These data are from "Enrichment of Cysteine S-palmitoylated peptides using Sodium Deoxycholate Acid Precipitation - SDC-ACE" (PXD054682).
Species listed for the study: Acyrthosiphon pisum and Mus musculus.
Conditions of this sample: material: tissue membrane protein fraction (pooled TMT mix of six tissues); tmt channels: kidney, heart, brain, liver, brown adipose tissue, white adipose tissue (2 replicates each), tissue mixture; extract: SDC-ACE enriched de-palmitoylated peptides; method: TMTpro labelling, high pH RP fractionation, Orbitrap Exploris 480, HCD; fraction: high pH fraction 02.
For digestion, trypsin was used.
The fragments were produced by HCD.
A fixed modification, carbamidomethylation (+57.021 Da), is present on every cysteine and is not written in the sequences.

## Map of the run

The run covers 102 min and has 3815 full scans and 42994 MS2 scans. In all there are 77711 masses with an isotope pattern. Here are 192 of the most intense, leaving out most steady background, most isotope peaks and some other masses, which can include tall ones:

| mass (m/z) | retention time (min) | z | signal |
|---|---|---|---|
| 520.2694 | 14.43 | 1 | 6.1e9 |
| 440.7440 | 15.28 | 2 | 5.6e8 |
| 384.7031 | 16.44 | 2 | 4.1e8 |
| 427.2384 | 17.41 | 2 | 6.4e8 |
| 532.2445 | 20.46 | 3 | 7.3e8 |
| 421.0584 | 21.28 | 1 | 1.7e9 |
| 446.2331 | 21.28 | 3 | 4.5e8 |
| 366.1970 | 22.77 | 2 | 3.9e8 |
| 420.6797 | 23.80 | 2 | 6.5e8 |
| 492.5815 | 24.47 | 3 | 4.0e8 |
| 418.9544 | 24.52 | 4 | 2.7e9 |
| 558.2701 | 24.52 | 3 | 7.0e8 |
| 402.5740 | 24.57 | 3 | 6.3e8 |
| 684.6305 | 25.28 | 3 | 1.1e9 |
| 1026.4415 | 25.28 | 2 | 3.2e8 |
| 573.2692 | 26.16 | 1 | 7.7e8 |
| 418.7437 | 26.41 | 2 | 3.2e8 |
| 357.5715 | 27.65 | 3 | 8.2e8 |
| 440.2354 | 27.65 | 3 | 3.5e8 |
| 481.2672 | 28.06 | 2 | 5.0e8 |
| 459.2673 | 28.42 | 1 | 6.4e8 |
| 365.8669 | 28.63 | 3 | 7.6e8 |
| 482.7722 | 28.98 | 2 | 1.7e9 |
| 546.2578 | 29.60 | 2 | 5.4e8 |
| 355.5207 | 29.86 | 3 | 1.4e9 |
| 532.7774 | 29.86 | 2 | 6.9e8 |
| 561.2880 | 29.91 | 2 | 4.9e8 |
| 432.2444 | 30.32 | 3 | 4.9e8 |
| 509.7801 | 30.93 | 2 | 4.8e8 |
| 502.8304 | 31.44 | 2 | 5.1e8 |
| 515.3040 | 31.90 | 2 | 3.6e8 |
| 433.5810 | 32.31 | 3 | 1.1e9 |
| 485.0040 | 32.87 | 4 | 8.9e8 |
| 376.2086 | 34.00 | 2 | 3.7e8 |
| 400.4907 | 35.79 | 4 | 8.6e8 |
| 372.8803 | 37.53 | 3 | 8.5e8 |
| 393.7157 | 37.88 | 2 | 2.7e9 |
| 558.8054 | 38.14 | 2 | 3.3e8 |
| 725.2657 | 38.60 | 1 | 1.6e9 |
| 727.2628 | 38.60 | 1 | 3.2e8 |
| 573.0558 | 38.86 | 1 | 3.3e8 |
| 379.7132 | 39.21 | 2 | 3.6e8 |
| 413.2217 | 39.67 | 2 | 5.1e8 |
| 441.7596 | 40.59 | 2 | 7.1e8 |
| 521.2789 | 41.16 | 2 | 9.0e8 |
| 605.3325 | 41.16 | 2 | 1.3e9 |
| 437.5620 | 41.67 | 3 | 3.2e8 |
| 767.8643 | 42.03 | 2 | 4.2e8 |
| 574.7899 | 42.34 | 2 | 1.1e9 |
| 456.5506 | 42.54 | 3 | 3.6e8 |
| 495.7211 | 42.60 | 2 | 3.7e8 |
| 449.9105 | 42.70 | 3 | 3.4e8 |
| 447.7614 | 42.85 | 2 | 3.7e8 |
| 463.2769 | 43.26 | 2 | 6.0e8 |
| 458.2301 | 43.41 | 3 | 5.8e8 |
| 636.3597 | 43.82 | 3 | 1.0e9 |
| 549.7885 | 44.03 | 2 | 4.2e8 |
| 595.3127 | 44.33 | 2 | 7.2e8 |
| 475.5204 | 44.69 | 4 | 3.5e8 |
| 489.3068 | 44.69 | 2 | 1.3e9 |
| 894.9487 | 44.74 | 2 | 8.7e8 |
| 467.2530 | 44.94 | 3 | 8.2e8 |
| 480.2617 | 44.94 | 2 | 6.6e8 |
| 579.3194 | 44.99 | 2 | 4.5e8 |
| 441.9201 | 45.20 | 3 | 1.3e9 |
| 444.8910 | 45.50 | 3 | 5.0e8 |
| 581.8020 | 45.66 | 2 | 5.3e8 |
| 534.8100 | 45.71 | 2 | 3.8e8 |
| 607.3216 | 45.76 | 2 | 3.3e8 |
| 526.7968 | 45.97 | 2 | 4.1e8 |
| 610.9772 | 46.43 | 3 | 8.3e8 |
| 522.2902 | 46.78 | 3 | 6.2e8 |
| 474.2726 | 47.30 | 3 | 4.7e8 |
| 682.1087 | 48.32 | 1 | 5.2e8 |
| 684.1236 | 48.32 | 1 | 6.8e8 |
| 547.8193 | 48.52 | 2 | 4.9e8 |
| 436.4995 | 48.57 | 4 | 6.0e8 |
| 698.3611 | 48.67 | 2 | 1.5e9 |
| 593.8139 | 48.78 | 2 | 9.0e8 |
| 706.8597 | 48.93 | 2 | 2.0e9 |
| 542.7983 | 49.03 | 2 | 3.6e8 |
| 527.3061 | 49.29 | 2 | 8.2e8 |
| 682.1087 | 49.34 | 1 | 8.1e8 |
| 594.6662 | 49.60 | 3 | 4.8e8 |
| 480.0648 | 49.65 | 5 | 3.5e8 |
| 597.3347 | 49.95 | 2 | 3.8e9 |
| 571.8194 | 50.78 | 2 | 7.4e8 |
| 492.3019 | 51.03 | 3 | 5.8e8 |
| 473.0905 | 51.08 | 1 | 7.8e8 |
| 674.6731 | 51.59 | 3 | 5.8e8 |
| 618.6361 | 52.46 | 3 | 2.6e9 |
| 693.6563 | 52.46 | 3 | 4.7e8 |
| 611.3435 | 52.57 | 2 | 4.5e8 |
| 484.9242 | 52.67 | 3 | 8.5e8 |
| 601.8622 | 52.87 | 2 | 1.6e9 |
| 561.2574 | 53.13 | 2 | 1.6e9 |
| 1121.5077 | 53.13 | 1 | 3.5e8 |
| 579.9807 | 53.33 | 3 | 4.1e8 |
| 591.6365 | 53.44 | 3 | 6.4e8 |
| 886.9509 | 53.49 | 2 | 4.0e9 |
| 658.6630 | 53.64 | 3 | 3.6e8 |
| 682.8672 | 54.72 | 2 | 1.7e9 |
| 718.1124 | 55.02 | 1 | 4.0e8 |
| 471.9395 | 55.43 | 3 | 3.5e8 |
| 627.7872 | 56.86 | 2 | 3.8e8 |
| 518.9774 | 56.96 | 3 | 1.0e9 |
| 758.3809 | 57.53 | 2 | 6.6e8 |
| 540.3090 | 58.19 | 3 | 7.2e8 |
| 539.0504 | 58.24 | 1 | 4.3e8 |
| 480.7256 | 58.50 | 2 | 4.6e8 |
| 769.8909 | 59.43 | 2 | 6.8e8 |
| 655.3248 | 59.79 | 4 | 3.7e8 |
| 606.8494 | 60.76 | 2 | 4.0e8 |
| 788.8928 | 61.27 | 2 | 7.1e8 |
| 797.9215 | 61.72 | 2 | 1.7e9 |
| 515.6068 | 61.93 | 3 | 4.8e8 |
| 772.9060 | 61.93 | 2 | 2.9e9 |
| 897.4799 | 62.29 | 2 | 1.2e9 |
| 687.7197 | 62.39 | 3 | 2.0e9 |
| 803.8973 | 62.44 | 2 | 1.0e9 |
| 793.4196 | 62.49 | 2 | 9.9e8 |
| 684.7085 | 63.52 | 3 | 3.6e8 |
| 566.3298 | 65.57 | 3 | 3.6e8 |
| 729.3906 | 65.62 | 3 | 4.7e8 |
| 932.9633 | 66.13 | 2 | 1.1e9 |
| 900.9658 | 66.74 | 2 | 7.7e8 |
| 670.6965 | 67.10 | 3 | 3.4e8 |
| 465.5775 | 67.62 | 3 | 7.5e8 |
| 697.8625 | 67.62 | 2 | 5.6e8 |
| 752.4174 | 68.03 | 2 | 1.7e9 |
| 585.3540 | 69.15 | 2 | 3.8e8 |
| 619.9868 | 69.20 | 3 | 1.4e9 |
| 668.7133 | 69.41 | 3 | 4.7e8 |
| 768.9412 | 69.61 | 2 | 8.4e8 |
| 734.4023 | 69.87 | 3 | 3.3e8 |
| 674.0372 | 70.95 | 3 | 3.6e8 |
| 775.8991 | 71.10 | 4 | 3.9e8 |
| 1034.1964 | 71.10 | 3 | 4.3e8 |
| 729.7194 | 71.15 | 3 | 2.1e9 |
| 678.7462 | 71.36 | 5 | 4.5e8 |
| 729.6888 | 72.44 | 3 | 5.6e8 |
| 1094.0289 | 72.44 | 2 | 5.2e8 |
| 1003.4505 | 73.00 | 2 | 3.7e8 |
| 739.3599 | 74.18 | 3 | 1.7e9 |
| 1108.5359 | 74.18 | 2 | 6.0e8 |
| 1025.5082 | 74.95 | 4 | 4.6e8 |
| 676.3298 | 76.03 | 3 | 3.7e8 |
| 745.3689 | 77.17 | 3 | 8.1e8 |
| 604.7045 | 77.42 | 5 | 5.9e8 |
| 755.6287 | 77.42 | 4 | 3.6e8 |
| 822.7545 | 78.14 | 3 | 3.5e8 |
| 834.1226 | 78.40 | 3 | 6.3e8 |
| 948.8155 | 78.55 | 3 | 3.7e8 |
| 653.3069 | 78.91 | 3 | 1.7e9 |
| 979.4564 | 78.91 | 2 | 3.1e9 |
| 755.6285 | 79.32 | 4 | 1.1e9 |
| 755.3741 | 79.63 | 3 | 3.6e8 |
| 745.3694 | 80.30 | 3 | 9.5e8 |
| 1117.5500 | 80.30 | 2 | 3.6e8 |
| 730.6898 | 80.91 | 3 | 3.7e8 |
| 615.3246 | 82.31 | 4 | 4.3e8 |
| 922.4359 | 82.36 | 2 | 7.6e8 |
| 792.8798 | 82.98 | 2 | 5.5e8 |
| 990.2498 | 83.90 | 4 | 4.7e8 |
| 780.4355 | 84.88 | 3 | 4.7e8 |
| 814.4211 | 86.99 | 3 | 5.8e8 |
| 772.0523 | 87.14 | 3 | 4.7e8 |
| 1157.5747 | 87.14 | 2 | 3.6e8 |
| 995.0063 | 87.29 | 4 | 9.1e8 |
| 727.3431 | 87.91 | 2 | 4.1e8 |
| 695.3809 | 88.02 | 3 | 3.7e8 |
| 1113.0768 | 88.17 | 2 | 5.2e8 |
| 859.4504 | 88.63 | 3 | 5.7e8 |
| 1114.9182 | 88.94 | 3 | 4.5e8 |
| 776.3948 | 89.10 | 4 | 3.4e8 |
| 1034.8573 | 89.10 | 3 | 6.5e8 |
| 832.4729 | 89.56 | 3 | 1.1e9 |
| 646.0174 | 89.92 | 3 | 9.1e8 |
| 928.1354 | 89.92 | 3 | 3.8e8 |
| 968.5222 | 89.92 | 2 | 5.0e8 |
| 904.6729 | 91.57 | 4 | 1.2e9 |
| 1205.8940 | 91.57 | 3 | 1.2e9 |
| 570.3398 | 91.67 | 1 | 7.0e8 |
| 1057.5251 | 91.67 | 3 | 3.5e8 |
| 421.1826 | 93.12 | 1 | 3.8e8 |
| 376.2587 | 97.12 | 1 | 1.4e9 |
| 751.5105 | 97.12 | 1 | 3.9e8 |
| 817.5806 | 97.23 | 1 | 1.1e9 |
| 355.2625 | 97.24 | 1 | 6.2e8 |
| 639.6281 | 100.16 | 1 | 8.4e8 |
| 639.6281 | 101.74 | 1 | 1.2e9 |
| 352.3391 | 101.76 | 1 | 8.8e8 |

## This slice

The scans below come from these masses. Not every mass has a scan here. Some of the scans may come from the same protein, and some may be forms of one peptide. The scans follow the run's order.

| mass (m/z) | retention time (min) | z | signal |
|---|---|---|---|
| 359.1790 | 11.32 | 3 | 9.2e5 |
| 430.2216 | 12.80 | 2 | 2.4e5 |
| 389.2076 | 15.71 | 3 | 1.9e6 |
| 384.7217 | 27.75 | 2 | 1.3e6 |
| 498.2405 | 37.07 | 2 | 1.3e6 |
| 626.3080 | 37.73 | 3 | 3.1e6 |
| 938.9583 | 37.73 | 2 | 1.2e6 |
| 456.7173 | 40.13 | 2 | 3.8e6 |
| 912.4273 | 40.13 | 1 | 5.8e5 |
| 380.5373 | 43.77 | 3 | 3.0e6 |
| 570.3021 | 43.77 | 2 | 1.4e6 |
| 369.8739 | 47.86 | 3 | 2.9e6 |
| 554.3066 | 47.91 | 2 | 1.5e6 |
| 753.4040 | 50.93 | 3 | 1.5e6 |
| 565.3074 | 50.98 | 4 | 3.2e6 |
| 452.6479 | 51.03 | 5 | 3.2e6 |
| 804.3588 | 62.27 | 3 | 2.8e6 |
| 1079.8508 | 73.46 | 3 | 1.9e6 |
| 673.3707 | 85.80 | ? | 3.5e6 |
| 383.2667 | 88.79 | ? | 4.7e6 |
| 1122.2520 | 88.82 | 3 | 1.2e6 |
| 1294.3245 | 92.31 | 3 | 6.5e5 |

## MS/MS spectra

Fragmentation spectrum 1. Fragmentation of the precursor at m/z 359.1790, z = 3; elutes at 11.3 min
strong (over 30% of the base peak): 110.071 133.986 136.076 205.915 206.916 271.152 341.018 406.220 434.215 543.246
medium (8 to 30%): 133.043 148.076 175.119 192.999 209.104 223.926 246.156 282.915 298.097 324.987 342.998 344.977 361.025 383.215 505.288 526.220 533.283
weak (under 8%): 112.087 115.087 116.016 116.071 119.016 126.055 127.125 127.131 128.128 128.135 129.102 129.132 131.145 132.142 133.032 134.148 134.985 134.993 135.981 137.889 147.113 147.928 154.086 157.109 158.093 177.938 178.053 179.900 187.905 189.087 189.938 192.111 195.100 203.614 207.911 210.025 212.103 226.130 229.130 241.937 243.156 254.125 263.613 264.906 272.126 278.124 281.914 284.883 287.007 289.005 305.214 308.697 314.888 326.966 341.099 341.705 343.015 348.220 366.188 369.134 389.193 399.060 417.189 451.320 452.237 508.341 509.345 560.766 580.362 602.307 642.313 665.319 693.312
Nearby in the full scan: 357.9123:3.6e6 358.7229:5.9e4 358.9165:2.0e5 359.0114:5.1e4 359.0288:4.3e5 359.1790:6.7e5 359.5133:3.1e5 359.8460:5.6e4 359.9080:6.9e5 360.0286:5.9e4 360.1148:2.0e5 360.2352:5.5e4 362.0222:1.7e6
Assigned peaks: {"175.119": "y1", "246.156": "y2", "383.215": "y3", "192.111": "y3^2", "543.246": "y4", "272.126": "y4^2", "642.313": "y5", "271.152": "b2", "434.215": "b3", "533.283": "b4", "693.312": "b5", "157.109": "y1-H2O", "158.093": "y1-NH3", "229.130": "y2-NH3", "366.188": "y3-NH3", "526.220": "y4-NH3", "263.613": "y4-NH3^2", "254.125": "b2-NH3", "417.189": "b3-NH3", "243.156": "a2", "406.220": "a3", "505.288": "a4", "665.319": "a5", "369.134": "int CHA", "110.071": "imm(H)", "112.087": "imm(R-NH3)", "133.043": "imm(C(cam))", "136.076": "imm(Y)"}
Possible identities:
1. RNYVCHAR - 99%
Protein: Interleukin-1 receptor accessory protein (Il1rap, Q61730)

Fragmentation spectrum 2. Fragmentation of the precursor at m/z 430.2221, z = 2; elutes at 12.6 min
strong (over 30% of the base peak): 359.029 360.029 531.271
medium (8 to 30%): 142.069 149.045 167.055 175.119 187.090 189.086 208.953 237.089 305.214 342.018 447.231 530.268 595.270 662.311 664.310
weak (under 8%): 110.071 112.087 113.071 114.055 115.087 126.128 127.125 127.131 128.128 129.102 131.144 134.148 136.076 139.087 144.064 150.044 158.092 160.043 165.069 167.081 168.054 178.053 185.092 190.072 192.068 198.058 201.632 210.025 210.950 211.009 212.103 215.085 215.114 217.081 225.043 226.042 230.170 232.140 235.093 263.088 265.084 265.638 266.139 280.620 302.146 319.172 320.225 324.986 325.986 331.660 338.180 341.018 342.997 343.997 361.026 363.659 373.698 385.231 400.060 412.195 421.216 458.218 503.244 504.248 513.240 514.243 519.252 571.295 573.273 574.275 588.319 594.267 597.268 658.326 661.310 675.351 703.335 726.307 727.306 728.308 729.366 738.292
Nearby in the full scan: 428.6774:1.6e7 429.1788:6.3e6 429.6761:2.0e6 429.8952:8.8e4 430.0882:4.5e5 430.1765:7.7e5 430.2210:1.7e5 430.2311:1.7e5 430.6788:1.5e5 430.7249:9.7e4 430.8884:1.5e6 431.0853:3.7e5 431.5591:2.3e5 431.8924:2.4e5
Assigned peaks: {"175.119": "y1", "232.140": "y2", "588.319": "y5", "703.335": "y6", "158.092": "y1-NH3", "215.114": "y2-NH3", "421.216": "p-H2O^2", "112.087": "imm(R-NH3)"}
Possible identities:
1. RDVEQGR - 40%
2. anything else - 60%
Protein: Chondroitin sulfate proteoglycan 4 (Cspg4, Q8VHY0), if the peptide is right

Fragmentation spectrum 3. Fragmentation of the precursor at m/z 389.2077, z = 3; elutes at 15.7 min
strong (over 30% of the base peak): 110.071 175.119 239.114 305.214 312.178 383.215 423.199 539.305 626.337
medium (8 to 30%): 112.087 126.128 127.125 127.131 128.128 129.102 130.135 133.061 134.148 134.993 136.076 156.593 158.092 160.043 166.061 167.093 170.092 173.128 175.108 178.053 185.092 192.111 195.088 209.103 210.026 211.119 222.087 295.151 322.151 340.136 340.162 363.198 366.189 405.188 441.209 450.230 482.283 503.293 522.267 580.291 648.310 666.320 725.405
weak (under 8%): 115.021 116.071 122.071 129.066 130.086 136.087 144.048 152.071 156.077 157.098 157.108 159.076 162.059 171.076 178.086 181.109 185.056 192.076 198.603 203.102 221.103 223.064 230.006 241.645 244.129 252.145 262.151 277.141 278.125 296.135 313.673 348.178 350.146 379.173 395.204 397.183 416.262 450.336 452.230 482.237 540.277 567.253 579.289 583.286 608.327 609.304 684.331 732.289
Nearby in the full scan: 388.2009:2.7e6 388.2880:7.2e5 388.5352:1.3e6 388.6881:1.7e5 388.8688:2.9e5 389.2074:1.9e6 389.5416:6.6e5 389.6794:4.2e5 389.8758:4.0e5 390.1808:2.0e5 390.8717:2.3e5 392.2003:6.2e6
Assigned peaks: {"175.119": "y1", "312.178": "y2", "156.593": "y2^2", "383.215": "y3", "192.111": "y3^2", "482.283": "y4", "241.645": "y4^2", "539.305": "y5", "626.337": "y6", "313.673": "y6^2", "725.405": "y7", "239.114": "b2", "340.162": "b3", "441.209": "b4", "540.277": "b5", "684.331": "b7", "157.108": "y1-H2O", "158.092": "y1-NH3", "295.151": "y2-NH3", "366.189": "y3-NH3", "608.327": "y6-H2O", "221.103": "b2-H2O", "322.151": "b3-H2O", "423.199": "b4-H2O", "522.267": "b5-H2O", "609.304": "b6-H2O", "666.320": "b7-H2O", "211.119": "a2", "129.102": "int GV-CO", "157.098": "int GV", "175.108": "int TT-CO", "181.109": "int AH-CO", "185.092": "int TT-H2O", "203.102": "int TT", "209.103": "int AH", "244.129": "int VSG", "110.071": "imm(H)", "112.087": "imm(R-NH3)"}
Possible identities:
1. THTTVSGVAHR - 99%
Protein: Propionyl-CoA carboxylase beta chain, mitochondrial (Pccb, Q99MN9)

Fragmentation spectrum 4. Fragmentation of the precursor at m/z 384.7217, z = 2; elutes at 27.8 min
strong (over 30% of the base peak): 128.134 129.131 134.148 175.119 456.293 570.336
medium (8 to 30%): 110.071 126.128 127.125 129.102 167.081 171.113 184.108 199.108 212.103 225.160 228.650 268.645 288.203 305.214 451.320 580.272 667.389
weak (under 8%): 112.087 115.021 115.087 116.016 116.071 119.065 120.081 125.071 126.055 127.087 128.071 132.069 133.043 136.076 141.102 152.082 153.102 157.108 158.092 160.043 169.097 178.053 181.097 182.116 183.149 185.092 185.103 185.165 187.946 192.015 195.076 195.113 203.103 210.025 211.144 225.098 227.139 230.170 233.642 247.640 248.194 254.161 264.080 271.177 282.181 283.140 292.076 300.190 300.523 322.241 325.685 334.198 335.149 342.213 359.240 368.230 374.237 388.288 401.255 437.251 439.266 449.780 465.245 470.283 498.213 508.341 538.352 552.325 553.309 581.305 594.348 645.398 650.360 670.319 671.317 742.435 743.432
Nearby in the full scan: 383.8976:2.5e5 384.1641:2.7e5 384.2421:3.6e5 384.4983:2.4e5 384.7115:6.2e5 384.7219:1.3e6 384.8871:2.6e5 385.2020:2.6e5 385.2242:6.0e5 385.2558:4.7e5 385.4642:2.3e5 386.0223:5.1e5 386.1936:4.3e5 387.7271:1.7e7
Assigned peaks: {"175.119": "y1", "288.203": "y2", "359.240": "y3", "456.293": "y4", "228.650": "y4^2", "570.336": "y5", "667.389": "y6", "334.198": "y6^2", "199.108": "b2", "157.108": "y1-H2O", "158.092": "y1-NH3", "271.177": "y2-NH3", "342.213": "y3-NH3", "439.266": "y4-NH3", "553.309": "y5-NH3", "650.360": "y6-NH3", "325.685": "y6-NH3^2", "181.097": "b2-H2O", "171.113": "a2", "282.181": "int PAL", "283.140": "int NPA", "112.087": "imm(R-NH3)"}
Possible identities:
1. TPNPALR - 99%
Protein: Chondroitin sulfate proteoglycan 4 (Cspg4, Q8VHY0)

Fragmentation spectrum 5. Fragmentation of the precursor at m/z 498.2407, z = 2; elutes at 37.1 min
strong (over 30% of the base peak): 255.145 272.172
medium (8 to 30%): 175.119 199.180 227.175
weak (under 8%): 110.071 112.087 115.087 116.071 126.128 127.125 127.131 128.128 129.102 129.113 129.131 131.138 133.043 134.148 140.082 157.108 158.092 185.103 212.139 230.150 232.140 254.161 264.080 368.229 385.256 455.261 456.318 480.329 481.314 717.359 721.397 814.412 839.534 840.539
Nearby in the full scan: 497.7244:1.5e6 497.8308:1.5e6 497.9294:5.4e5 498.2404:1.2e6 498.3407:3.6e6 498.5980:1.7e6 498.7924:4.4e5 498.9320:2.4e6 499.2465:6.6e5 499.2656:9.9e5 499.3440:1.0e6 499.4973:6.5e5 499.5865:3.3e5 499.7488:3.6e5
Assigned peaks: {"175.119": "y1", "721.397": "y6", "157.108": "y1-H2O", "158.092": "y1-NH3", "133.043": "a1", "112.087": "imm(R-NH3)", "129.113": "imm(R)"}
Possible identities:
1. CNSNFVVR - 90%
Protein: Probable E3 ubiquitin-protein ligase MID2 (Mid2, Q9QUS6)

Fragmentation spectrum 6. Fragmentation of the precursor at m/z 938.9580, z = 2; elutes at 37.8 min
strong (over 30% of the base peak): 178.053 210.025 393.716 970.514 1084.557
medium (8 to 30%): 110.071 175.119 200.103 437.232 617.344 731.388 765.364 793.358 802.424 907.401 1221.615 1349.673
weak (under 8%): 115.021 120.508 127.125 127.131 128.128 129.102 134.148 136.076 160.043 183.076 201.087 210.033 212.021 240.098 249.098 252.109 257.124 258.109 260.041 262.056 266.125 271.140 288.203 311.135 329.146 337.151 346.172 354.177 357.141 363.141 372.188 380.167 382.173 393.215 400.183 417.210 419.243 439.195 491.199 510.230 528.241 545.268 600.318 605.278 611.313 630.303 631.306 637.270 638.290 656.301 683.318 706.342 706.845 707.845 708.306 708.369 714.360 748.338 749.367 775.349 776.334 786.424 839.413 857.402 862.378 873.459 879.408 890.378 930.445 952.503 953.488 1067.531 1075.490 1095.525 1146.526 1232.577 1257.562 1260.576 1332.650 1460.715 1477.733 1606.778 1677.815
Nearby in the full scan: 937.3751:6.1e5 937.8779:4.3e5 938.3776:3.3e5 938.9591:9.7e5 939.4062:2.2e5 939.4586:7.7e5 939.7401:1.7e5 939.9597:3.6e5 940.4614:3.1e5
Assigned peaks: {"175.119": "y1", "288.203": "y2", "419.243": "y3", "617.344": "y5", "731.388": "y6", "802.424": "y7", "873.459": "y8", "437.232": "y8^2", "970.514": "y9", "1084.557": "y10", "1221.615": "y11", "611.313": "y11^2", "1349.673": "y12", "1477.733": "y13", "1606.778": "y14", "1677.815": "y15", "839.413": "y15^2", "200.103": "b2", "271.140": "b3", "400.183": "b4", "528.241": "b5", "656.301": "b6", "793.358": "b7", "907.401": "b8", "1075.490": "b10", "1146.526": "b11", "1260.576": "b12", "600.318": "y5-NH3", "714.360": "y6-NH3", "952.503": "y9-H2O", "953.488": "y9-NH3", "1067.531": "y10-NH3", "1332.650": "y12-NH3", "1460.715": "y13-NH3", "183.076": "b2-NH3", "382.173": "b4-H2O", "510.230": "b5-H2O", "638.290": "b6-H2O", "775.349": "b7-H2O", "776.334": "b7-NH3", "890.378": "b8-NH3", "372.188": "a4", "765.364": "a7", "879.408": "a8", "1232.577": "a12", "930.445": "p-NH3^2", "201.087": "int AE", "240.098": "int EQ-H2O", "252.109": "int HN", "257.124": "int QQ", "258.109": "int EQ", "266.125": "int QH", "311.135": "int QAE-H2O", "329.146": "int QAE", "354.177": "int NPAA", "380.167": "int QHN", "110.071": "imm(H)"}
Possible identities:
1. AQAEQQHNPAANPTMIR - 99%
Protein: CCR4-NOT transcription complex subunit 1 (Cnot1, Q6ZQ08)

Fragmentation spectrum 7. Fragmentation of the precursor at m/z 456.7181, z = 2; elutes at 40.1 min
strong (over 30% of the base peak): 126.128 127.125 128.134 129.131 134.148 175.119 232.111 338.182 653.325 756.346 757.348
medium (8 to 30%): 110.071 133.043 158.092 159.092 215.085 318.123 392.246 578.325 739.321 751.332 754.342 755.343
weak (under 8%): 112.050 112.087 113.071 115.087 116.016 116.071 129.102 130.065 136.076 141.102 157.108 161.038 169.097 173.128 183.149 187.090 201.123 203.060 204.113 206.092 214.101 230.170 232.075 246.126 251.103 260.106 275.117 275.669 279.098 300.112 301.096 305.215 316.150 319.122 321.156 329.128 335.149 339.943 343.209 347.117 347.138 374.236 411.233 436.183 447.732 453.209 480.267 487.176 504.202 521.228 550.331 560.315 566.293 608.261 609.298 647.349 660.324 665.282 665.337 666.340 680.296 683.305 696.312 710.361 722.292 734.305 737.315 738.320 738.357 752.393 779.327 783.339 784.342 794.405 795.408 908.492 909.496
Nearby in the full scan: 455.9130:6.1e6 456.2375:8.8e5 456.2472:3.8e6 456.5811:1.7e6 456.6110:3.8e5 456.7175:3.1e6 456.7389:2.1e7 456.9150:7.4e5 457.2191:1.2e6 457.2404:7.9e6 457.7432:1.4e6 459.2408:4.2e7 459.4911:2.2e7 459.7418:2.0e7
Assigned peaks: {"175.119": "y1", "338.182": "y2", "453.209": "y3", "566.293": "y4", "653.325": "y5", "752.393": "y6", "260.106": "b2", "347.138": "b3", "157.108": "y1-H2O", "158.092": "y1-NH3", "321.156": "y2-NH3", "436.183": "y3-NH3", "329.128": "b3-H2O", "133.043": "a1", "232.111": "a2", "316.150": "int SID", "112.087": "imm(R-NH3)", "136.076": "imm(Y)"}
Possible identities:
1. CVSIDYR - 99%
Protein: Adhesion G protein-coupled receptor B1 (Adgrb1, Q3UHD1)

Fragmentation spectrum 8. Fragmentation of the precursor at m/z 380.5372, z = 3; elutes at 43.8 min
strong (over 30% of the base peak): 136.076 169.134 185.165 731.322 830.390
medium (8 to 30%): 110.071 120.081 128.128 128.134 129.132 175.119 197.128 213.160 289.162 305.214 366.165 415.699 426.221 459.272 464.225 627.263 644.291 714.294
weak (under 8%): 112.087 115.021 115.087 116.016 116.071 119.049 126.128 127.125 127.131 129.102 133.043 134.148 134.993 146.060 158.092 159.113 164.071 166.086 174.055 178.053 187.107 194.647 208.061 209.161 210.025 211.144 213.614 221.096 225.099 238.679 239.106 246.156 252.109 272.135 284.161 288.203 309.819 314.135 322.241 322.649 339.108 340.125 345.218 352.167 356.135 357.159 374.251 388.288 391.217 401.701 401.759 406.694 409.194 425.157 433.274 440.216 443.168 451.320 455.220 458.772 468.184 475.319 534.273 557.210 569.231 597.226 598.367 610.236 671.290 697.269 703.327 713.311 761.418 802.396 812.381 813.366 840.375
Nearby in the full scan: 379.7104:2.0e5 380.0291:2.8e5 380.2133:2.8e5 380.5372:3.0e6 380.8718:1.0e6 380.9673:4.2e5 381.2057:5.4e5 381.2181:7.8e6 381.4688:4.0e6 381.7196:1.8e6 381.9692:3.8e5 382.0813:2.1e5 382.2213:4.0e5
Assigned peaks: {"175.119": "y1", "289.162": "y2", "426.221": "y3", "213.614": "y3^2", "644.291": "y4", "322.649": "y4^2", "731.322": "y5", "366.165": "y5^2", "830.390": "y6", "415.699": "y6^2", "464.225": "y7^2", "309.819": "y7^3", "213.160": "b2", "158.092": "y1-NH3", "272.135": "y2-NH3", "409.194": "y3-NH3", "627.263": "y4-NH3", "314.135": "y4-NH3^2", "713.311": "y5-H2O", "714.294": "y5-NH3", "357.159": "y5-H2O^2", "812.381": "y6-H2O", "813.366": "y6-NH3", "406.694": "y6-H2O^2", "455.220": "y7-H2O^2", "185.165": "a2", "159.113": "int VS-CO", "169.134": "int PV-CO", "187.107": "int VS", "197.128": "int PV", "211.144": "int LP", "252.109": "int HN", "284.161": "int PVS", "356.135": "int W[+31.9898]H", "425.157": "int SW[+31.9898]H-H2O", "443.168": "int SW[+31.9898]H", "557.210": "int SW[+31.9898]HN", "110.071": "imm(H)", "112.087": "imm(R-NH3)"}
Possible identities:
1. VLPVSW[+31.9898]HNR - 90%
Protein: Lactadherin (Mfge8, P21956)

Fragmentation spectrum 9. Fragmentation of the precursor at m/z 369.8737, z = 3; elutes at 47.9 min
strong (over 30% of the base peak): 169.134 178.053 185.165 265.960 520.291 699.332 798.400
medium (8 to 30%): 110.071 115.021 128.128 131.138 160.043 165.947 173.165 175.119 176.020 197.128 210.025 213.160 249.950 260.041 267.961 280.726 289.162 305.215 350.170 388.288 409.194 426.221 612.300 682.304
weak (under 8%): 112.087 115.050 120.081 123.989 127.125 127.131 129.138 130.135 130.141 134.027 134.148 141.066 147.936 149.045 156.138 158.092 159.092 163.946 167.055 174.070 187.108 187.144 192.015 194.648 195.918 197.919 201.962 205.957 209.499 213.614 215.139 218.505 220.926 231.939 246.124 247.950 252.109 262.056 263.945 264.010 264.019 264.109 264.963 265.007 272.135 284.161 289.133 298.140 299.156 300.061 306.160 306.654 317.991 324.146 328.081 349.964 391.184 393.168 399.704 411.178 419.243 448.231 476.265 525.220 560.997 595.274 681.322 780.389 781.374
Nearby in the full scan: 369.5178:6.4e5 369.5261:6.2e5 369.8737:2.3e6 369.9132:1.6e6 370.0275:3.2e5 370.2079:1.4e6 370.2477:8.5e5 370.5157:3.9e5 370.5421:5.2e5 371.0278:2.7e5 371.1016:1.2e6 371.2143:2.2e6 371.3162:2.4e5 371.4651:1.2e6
Against scan 8, the neutral mass is about 31.99 Da lighter. Shared peaks include scan 8's b2, y1, y2, y3 and y3^2. Moved by the same mass, divided by the ion's charge: that scan's y4 to 612.300, y4^2 to 306.654, y5 to 699.332, y5^2 to 350.170, y6 to 798.400.
Assigned peaks: {"175.119": "y1", "289.162": "y2", "426.221": "y3", "213.614": "y3^2", "612.300": "y4", "306.654": "y4^2", "699.332": "y5", "350.170": "y5^2", "798.400": "y6", "399.704": "y6^2", "448.231": "y7^2", "299.156": "y7^3", "213.160": "b2", "158.092": "y1-NH3", "272.135": "y2-NH3", "409.194": "y3-NH3", "595.274": "y4-NH3", "298.140": "y4-NH3^2", "681.322": "y5-H2O", "682.304": "y5-NH3", "780.389": "y6-H2O", "781.374": "y6-NH3", "185.165": "a2", "284.161": "int PVS", "393.168": "int SWH-H2O", "411.178": "int SWH", "525.220": "int SWHN", "110.071": "imm(H)", "112.087": "imm(R-NH3)", "159.092": "imm(W)"}
Possible identities:
1. VLPVSWHNR - 99%
Protein: Lactadherin (Mfge8, P21956)

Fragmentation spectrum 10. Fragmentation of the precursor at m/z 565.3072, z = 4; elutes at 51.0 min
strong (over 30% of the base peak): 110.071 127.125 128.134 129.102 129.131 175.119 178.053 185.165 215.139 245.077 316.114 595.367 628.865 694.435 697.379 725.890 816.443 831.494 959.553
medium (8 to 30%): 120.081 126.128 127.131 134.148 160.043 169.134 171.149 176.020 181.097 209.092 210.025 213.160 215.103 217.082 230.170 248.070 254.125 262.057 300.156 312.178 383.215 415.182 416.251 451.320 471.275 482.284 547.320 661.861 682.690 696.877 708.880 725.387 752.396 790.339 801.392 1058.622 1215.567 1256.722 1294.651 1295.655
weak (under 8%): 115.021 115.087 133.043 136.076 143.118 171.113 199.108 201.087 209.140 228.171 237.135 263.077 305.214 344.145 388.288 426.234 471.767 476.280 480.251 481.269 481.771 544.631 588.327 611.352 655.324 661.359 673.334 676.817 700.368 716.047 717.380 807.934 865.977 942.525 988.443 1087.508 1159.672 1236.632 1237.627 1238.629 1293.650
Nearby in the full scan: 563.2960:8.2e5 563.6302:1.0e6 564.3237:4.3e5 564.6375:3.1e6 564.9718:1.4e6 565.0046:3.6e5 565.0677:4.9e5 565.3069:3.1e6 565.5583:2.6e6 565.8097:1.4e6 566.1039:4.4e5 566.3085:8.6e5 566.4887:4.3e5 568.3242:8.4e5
Assigned peaks: {"175.119": "y1", "312.178": "y2", "383.215": "y3", "482.284": "y4", "595.367": "y5", "694.435": "y6", "831.494": "y7", "416.251": "y7^2", "959.553": "y8", "1058.622": "y9", "1159.672": "y10", "1256.722": "y11", "628.865": "y11^2", "708.880": "y12^2", "752.396": "y13^2", "816.443": "y14^2", "544.631": "y14^3", "865.977": "y15^2", "682.690": "y18^3", "213.160": "b2", "942.525": "y8-NH3", "471.767": "y8-NH3^2", "700.368": "y12-NH3^2", "807.934": "y14-NH3^2", "185.165": "a2", "143.118": "int AV-CO", "171.113": "int AV", "181.097": "int PT-H2O", "199.108": "int PT", "201.087": "int EA", "209.140": "int HV-CO", "215.103": "int VD", "217.082": "int DE-CO", "228.171": "int VK", "237.135": "int HV", "245.077": "int DE", "248.070": "int SC", "300.156": "int EAV", "316.114": "int DEA", "344.145": "int VDE", "415.182": "int VDEA", "426.234": "int PTVQ", "110.071": "imm(H)", "133.043": "imm(C(cam))"}
Possible identities:
1. IVDEAVKSCPTVQHVLVAHR - 99%
Protein: Acetyl-coenzyme A synthetase 2-like, mitochondrial (Acss1, Q99NB1)

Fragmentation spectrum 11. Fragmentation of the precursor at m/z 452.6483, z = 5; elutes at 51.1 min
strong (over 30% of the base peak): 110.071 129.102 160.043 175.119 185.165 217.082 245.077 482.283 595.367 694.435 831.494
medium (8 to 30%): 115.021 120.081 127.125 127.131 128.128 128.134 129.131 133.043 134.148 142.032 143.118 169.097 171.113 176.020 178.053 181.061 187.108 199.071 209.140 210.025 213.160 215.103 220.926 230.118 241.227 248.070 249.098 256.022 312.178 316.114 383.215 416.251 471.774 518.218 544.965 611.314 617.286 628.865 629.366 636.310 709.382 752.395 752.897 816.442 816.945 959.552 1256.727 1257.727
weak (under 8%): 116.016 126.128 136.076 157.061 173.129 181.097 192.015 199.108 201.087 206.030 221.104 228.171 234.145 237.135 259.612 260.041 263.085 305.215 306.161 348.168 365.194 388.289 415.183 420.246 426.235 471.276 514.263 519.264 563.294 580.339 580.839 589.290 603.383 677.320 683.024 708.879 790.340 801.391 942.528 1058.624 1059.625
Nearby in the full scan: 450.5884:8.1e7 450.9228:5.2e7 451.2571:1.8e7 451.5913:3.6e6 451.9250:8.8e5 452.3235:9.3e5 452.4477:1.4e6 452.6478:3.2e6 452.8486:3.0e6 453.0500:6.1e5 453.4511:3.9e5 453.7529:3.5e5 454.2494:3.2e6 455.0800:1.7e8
Assigned peaks: {"175.119": "y1", "312.178": "y2", "383.215": "y3", "482.283": "y4", "595.367": "y5", "694.435": "y6", "831.494": "y7", "416.251": "y7^2", "959.552": "y8", "1058.624": "y9", "580.339": "y10^2", "1256.727": "y11", "628.865": "y11^2", "708.879": "y12^2", "752.395": "y13^2", "816.442": "y14^2", "213.160": "b2", "942.528": "y8-NH3", "185.165": "a2", "316.114": "int DEA", "365.194": "int VQH", "415.183": "int VDEA", "426.235": "int PTVQ", "563.294": "int PTVQH", "110.071": "imm(H)", "133.043": "imm(C(cam))", "580.839": "y10^2 M+1", "629.366": "y11^2 M+1", "709.382": "y12^2 M+1", "752.897": "y13^2 M+1", "816.945": "y14^2 M+1", "1059.625": "y9 M+1", "1257.727": "y11 M+1"}
Possible identities:
1. IVDEAVKSCPTVQHVLVAHR selected as M+1 - 99%
Protein: Acetyl-coenzyme A synthetase 2-like, mitochondrial (Acss1, Q99NB1)

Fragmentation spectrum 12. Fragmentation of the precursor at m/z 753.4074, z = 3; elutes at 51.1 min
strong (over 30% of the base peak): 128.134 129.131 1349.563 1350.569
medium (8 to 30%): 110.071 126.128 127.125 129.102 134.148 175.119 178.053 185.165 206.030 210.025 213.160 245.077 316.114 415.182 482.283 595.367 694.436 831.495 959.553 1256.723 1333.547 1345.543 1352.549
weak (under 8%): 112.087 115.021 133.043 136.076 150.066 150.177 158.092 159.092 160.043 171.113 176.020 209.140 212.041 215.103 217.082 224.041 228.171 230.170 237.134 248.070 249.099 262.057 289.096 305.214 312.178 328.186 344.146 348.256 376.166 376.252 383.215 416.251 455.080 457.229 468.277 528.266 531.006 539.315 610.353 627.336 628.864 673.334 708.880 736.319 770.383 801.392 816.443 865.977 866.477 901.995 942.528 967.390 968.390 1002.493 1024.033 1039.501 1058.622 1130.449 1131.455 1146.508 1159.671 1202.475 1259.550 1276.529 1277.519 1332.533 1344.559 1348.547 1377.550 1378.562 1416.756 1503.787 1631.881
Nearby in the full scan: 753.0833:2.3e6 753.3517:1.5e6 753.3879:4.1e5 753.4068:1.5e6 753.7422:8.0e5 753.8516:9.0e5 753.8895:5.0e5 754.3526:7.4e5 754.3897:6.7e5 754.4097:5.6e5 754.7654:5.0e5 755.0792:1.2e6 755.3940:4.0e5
Same neutral mass as scan 10, at another charge and at about the same time. Recurring here: that scan's y8, y9, y10, y11, y11^2, y12^2, y14^2 and y15^2.
Assigned peaks: {"175.119": "y1", "312.178": "y2", "383.215": "y3", "482.283": "y4", "595.367": "y5", "694.436": "y6", "831.495": "y7", "416.251": "y7^2", "959.553": "y8", "1058.622": "y9", "1159.671": "y10", "1256.723": "y11", "628.864": "y11^2", "1416.756": "y12", "708.880": "y12^2", "1503.787": "y13", "1631.881": "y14", "816.443": "y14^2", "865.977": "y15^2", "213.160": "b2", "328.186": "b3", "457.229": "b4", "528.266": "b5", "627.336": "b6", "1002.493": "b9", "158.092": "y1-NH3", "942.528": "y8-NH3", "185.165": "a2", "316.114": "int DEA", "344.146": "int VDE", "376.166": "int KSC", "415.182": "int VDEA", "110.071": "imm(H)", "112.087": "imm(R-NH3)", "133.043": "imm(C(cam))", "866.477": "y15^2 M+1"}
Possible identities:
1. IVDEAVKSCPTVQHVLVAHR - 99%
Protein: Acetyl-coenzyme A synthetase 2-like, mitochondrial (Acss1, Q99NB1)

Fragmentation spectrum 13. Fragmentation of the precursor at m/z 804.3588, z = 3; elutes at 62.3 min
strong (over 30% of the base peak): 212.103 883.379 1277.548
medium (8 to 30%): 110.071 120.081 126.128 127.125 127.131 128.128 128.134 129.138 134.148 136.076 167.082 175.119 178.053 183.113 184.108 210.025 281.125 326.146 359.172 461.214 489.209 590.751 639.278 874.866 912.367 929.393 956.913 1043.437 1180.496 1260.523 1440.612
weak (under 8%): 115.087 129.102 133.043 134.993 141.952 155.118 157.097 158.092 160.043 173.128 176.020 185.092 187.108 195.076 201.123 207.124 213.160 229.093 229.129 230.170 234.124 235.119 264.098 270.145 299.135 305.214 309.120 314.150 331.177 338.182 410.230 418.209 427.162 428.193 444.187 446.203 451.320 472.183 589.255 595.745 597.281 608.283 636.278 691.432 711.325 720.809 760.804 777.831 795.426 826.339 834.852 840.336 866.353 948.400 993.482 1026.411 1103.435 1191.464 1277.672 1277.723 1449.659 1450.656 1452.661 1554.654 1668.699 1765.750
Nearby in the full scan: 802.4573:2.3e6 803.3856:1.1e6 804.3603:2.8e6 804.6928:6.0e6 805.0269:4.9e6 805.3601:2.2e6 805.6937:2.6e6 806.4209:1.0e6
Assigned peaks: {"175.119": "y1", "338.182": "y2", "597.281": "y4", "711.325": "y5", "929.393": "y6", "1043.437": "y7", "1180.496": "y8", "590.751": "y8^2", "1277.548": "y9", "639.278": "y9^2", "1440.612": "y10", "720.809": "y10^2", "1554.654": "y11", "777.831": "y11^2", "1668.699": "y12", "834.852": "y12^2", "1765.750": "y13", "883.379": "y13^2", "956.913": "y14^2", "201.123": "b2", "158.092": "y1-NH3", "912.367": "y6-NH3", "1026.411": "y7-NH3", "1260.523": "y9-NH3", "826.339": "y12-NH3^2", "874.866": "y13-NH3^2", "948.400": "y14-NH3^2", "183.113": "b2-H2O", "270.145": "b3-H2O", "173.128": "a2", "157.097": "int SP-CO", "167.082": "int SP-H2O", "184.108": "int PN-CO", "185.092": "int SP", "207.124": "int PH-CO", "212.103": "int PN", "229.093": "int NN", "235.119": "int PH", "281.125": "int SPN-H2O", "299.135": "int SPN", "326.146": "int PNN", "359.172": "int PNF", "446.203": "int SPNF", "489.209": "int PNNY", "110.071": "imm(H)", "120.081": "imm(F)", "133.043": "imm(C(cam))", "136.076": "imm(Y)"}
Possible identities:
1. LSSPNFPNNYPHNW[+31.9898]NCVYR - 90%
Protein: Cubilin (Cubn, Q9JLB4)

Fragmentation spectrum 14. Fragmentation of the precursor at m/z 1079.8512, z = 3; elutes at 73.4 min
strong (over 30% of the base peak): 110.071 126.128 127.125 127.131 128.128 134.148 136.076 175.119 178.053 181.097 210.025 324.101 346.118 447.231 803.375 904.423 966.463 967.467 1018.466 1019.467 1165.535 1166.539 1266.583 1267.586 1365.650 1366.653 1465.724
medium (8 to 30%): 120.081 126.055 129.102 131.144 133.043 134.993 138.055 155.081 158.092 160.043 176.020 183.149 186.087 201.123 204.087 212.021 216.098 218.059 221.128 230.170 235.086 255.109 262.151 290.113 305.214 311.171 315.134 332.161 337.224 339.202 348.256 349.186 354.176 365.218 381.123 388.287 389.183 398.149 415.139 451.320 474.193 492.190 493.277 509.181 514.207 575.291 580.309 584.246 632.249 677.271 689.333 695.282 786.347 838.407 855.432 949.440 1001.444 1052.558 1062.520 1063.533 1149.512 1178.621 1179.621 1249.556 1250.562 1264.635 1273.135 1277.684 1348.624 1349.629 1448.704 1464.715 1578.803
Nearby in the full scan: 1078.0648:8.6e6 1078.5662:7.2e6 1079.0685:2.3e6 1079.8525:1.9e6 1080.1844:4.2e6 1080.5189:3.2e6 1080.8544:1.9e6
Assigned peaks: {"175.119": "y1", "262.151": "y2", "447.231": "y4", "575.291": "y5", "689.333": "y6", "803.375": "y7", "904.423": "y8", "1018.466": "y9", "1165.535": "y10", "1266.583": "y11", "1365.650": "y12", "1464.715": "y13", "324.101": "b2", "381.123": "b3", "509.181": "b4", "695.282": "b6", "158.092": "y1-NH3", "786.347": "y7-NH3", "1001.444": "y9-NH3", "1249.556": "y11-NH3", "1348.624": "y12-NH3", "677.271": "b6-H2O", "339.202": "int PIQ", "346.118": "int CGQ", "365.218": "int PGPI", "493.277": "int PGPIQ", "580.309": "int PGPIQS", "120.081": "imm(F)", "133.043": "imm(C(cam))", "136.076": "imm(Y)", "1019.467": "y9 M+1", "1166.539": "y10 M+1", "1250.562": "y11-NH3 M+1", "1267.586": "y11 M+1", "1349.629": "y12-NH3 M+1", "1366.653": "y12 M+1"}
Possible identities:
1. YCGQSVPGPIQSGSNQLVVTFNTNNQGQSR - 99%
Protein: Cubilin (Cubn, Q9JLB4)

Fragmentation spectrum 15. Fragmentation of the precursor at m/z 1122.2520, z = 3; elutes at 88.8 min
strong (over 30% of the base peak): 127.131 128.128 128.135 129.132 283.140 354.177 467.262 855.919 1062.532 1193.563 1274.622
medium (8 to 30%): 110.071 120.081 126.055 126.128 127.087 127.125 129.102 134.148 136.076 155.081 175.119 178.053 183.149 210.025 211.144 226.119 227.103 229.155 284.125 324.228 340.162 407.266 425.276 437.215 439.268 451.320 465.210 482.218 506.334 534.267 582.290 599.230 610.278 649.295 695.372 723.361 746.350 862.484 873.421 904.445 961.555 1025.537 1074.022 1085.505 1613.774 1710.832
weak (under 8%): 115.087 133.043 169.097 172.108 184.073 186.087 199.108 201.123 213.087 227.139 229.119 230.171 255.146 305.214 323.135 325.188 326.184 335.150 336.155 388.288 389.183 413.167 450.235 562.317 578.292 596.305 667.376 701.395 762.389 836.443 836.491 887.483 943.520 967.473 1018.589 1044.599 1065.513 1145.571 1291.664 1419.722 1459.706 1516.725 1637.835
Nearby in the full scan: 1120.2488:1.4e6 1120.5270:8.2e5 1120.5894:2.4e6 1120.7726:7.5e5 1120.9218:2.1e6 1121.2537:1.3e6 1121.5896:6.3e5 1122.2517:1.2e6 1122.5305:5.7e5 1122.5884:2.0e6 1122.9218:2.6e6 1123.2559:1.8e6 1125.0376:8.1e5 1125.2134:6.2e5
Assigned peaks: {"175.119": "y1", "335.150": "y2", "482.218": "y3", "610.278": "y4", "723.361": "y5", "836.443": "y6", "1062.532": "y8", "1274.622": "y10", "1459.706": "y12", "1516.725": "y13", "1613.774": "y14", "1710.832": "y15", "855.919": "y15^2", "904.445": "y16^2", "1074.022": "y20^2", "229.119": "b2", "582.290": "b6", "695.372": "b7", "1018.589": "b10", "1065.513": "y20-NH3^2", "201.123": "a2", "667.376": "a7", "283.140": "int PGQ", "284.125": "int EPG", "324.228": "int IPL", "340.162": "int PGQG", "354.177": "int PGQA", "425.276": "int PLIT", "437.215": "int PGQGP", "467.262": "int PGQAI", "534.267": "int PGQGPP", "120.081": "imm(F)", "133.043": "imm(C(cam))"}
Possible identities:
1. VEPGQAIPLITVPGQGPPPGGQPDPELLQFCR - 99%
Protein: Chondroitin sulfate proteoglycan 4 (Cspg4, Q8VHY0)

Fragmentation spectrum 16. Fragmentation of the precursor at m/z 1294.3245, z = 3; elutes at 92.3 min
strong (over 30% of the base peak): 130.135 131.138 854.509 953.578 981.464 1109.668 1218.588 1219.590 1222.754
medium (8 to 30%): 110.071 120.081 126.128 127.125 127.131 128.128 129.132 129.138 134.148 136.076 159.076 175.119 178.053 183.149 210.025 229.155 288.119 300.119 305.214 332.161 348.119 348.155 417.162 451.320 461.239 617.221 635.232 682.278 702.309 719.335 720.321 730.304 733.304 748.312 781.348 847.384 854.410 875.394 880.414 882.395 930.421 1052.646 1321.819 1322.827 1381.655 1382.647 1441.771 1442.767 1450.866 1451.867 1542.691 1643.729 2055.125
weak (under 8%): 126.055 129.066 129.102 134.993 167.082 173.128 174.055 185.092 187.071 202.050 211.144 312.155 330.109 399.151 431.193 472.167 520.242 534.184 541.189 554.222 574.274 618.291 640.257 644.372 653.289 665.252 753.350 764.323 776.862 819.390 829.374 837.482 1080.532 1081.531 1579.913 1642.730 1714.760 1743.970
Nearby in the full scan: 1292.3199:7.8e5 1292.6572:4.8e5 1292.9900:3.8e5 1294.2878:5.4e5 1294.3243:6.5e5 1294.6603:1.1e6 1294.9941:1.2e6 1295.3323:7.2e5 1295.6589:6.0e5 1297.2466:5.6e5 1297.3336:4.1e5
Assigned peaks: {"175.119": "y1", "644.372": "y6", "854.509": "y8", "953.578": "y9", "1052.646": "y10", "1109.668": "y11", "1222.754": "y12", "1321.819": "y13", "1450.866": "y14", "1579.913": "y15", "159.076": "b2", "288.119": "b3", "417.162": "b4", "635.232": "b5", "748.312": "b6", "847.384": "b7", "837.482": "y8-NH3", "399.151": "b4-H2O", "617.221": "b5-H2O", "730.304": "b6-H2O", "829.374": "b7-H2O", "930.421": "b8-H2O", "720.321": "a6", "819.390": "a7", "312.155": "int VPD", "534.184": "int GEEW[+31.9898]", "733.304": "int PDVYEE", "110.071": "imm(H)", "136.076": "imm(Y)", "1322.827": "y13 M+1", "1451.867": "y14 M+1"}
Possible identities:
1. TGEEW[+31.9898]LVTVQDTEAHVPDVYEEVLGVVPITTLGPR - 40%
2. anything else - 60%
Protein: Major vault protein (Mvp, Q9EQK5), if the peptide is right

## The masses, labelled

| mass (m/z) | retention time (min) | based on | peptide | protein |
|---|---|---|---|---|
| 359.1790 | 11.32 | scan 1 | RNYVCHAR | Il1rap |
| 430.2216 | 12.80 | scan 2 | RDVEQGR (only a guess) | Cspg4, if the peptide is right |
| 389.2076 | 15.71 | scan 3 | THTTVSGVAHR | Pccb |
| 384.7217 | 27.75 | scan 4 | TPNPALR | Cspg4 |
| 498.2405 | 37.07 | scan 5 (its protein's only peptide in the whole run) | CNSNFVVR | Mid2 (rests on one peptide) |
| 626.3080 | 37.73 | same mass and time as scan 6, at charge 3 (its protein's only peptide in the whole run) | AQAEQQHNPAANPTMIR | Cnot1 (rests on one peptide) |
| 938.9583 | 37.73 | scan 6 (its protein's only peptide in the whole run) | AQAEQQHNPAANPTMIR | Cnot1 (rests on one peptide) |
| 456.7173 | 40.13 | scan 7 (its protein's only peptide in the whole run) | CVSIDYR | Adgrb1 (rests on one peptide) |
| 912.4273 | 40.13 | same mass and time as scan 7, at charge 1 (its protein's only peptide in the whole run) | CVSIDYR | Adgrb1 (rests on one peptide) |
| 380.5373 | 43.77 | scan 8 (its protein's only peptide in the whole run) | VLPVSW[+31.9898]HNR | Mfge8 (rests on one peptide) |
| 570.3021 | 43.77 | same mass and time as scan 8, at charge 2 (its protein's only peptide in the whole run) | VLPVSW[+31.9898]HNR | Mfge8 (rests on one peptide) |
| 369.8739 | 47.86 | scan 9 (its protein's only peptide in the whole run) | VLPVSWHNR | Mfge8 (rests on one peptide) |
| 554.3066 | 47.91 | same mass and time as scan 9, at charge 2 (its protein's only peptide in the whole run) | VLPVSWHNR | Mfge8 (rests on one peptide) |
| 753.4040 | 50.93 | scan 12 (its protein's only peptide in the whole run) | IVDEAVKSCPTVQHVLVAHR | Acss1 (rests on one peptide) |
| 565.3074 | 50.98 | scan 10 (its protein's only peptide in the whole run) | IVDEAVKSCPTVQHVLVAHR | Acss1 (rests on one peptide) |
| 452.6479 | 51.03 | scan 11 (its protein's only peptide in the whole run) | IVDEAVKSCPTVQHVLVAHR selected as M+1 | Acss1 (rests on one peptide) |
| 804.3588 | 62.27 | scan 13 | LSSPNFPNNYPHNW[+31.9898]NCVYR | Cubn |
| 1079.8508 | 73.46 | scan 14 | YCGQSVPGPIQSGSNQLVVTFNTNNQGQSR | Cubn |
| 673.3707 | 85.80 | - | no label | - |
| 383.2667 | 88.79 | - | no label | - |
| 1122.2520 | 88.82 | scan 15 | VEPGQAIPLITVPGQGPPPGGQPDPELLQFCR | Cspg4 |
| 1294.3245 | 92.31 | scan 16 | TGEEW[+31.9898]LVTVQDTEAHVPDVYEEVLGVVPITTLGPR (only a guess) | Mvp, if the peptide is right |

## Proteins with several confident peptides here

- Scans 4 and 15: 2 peptides of Chondroitin sulfate proteoglycan 4 (Cspg4, Q8VHY0). These scans cover residues 2283-2321 of its 2327 residues. Scan 2 may belong here too.
- Scans 13 and 14: 2 peptides of Cubilin (Cubn, Q9JLB4). These scans cover residues 1059-1077 and 2763-2792 of its 3623 residues.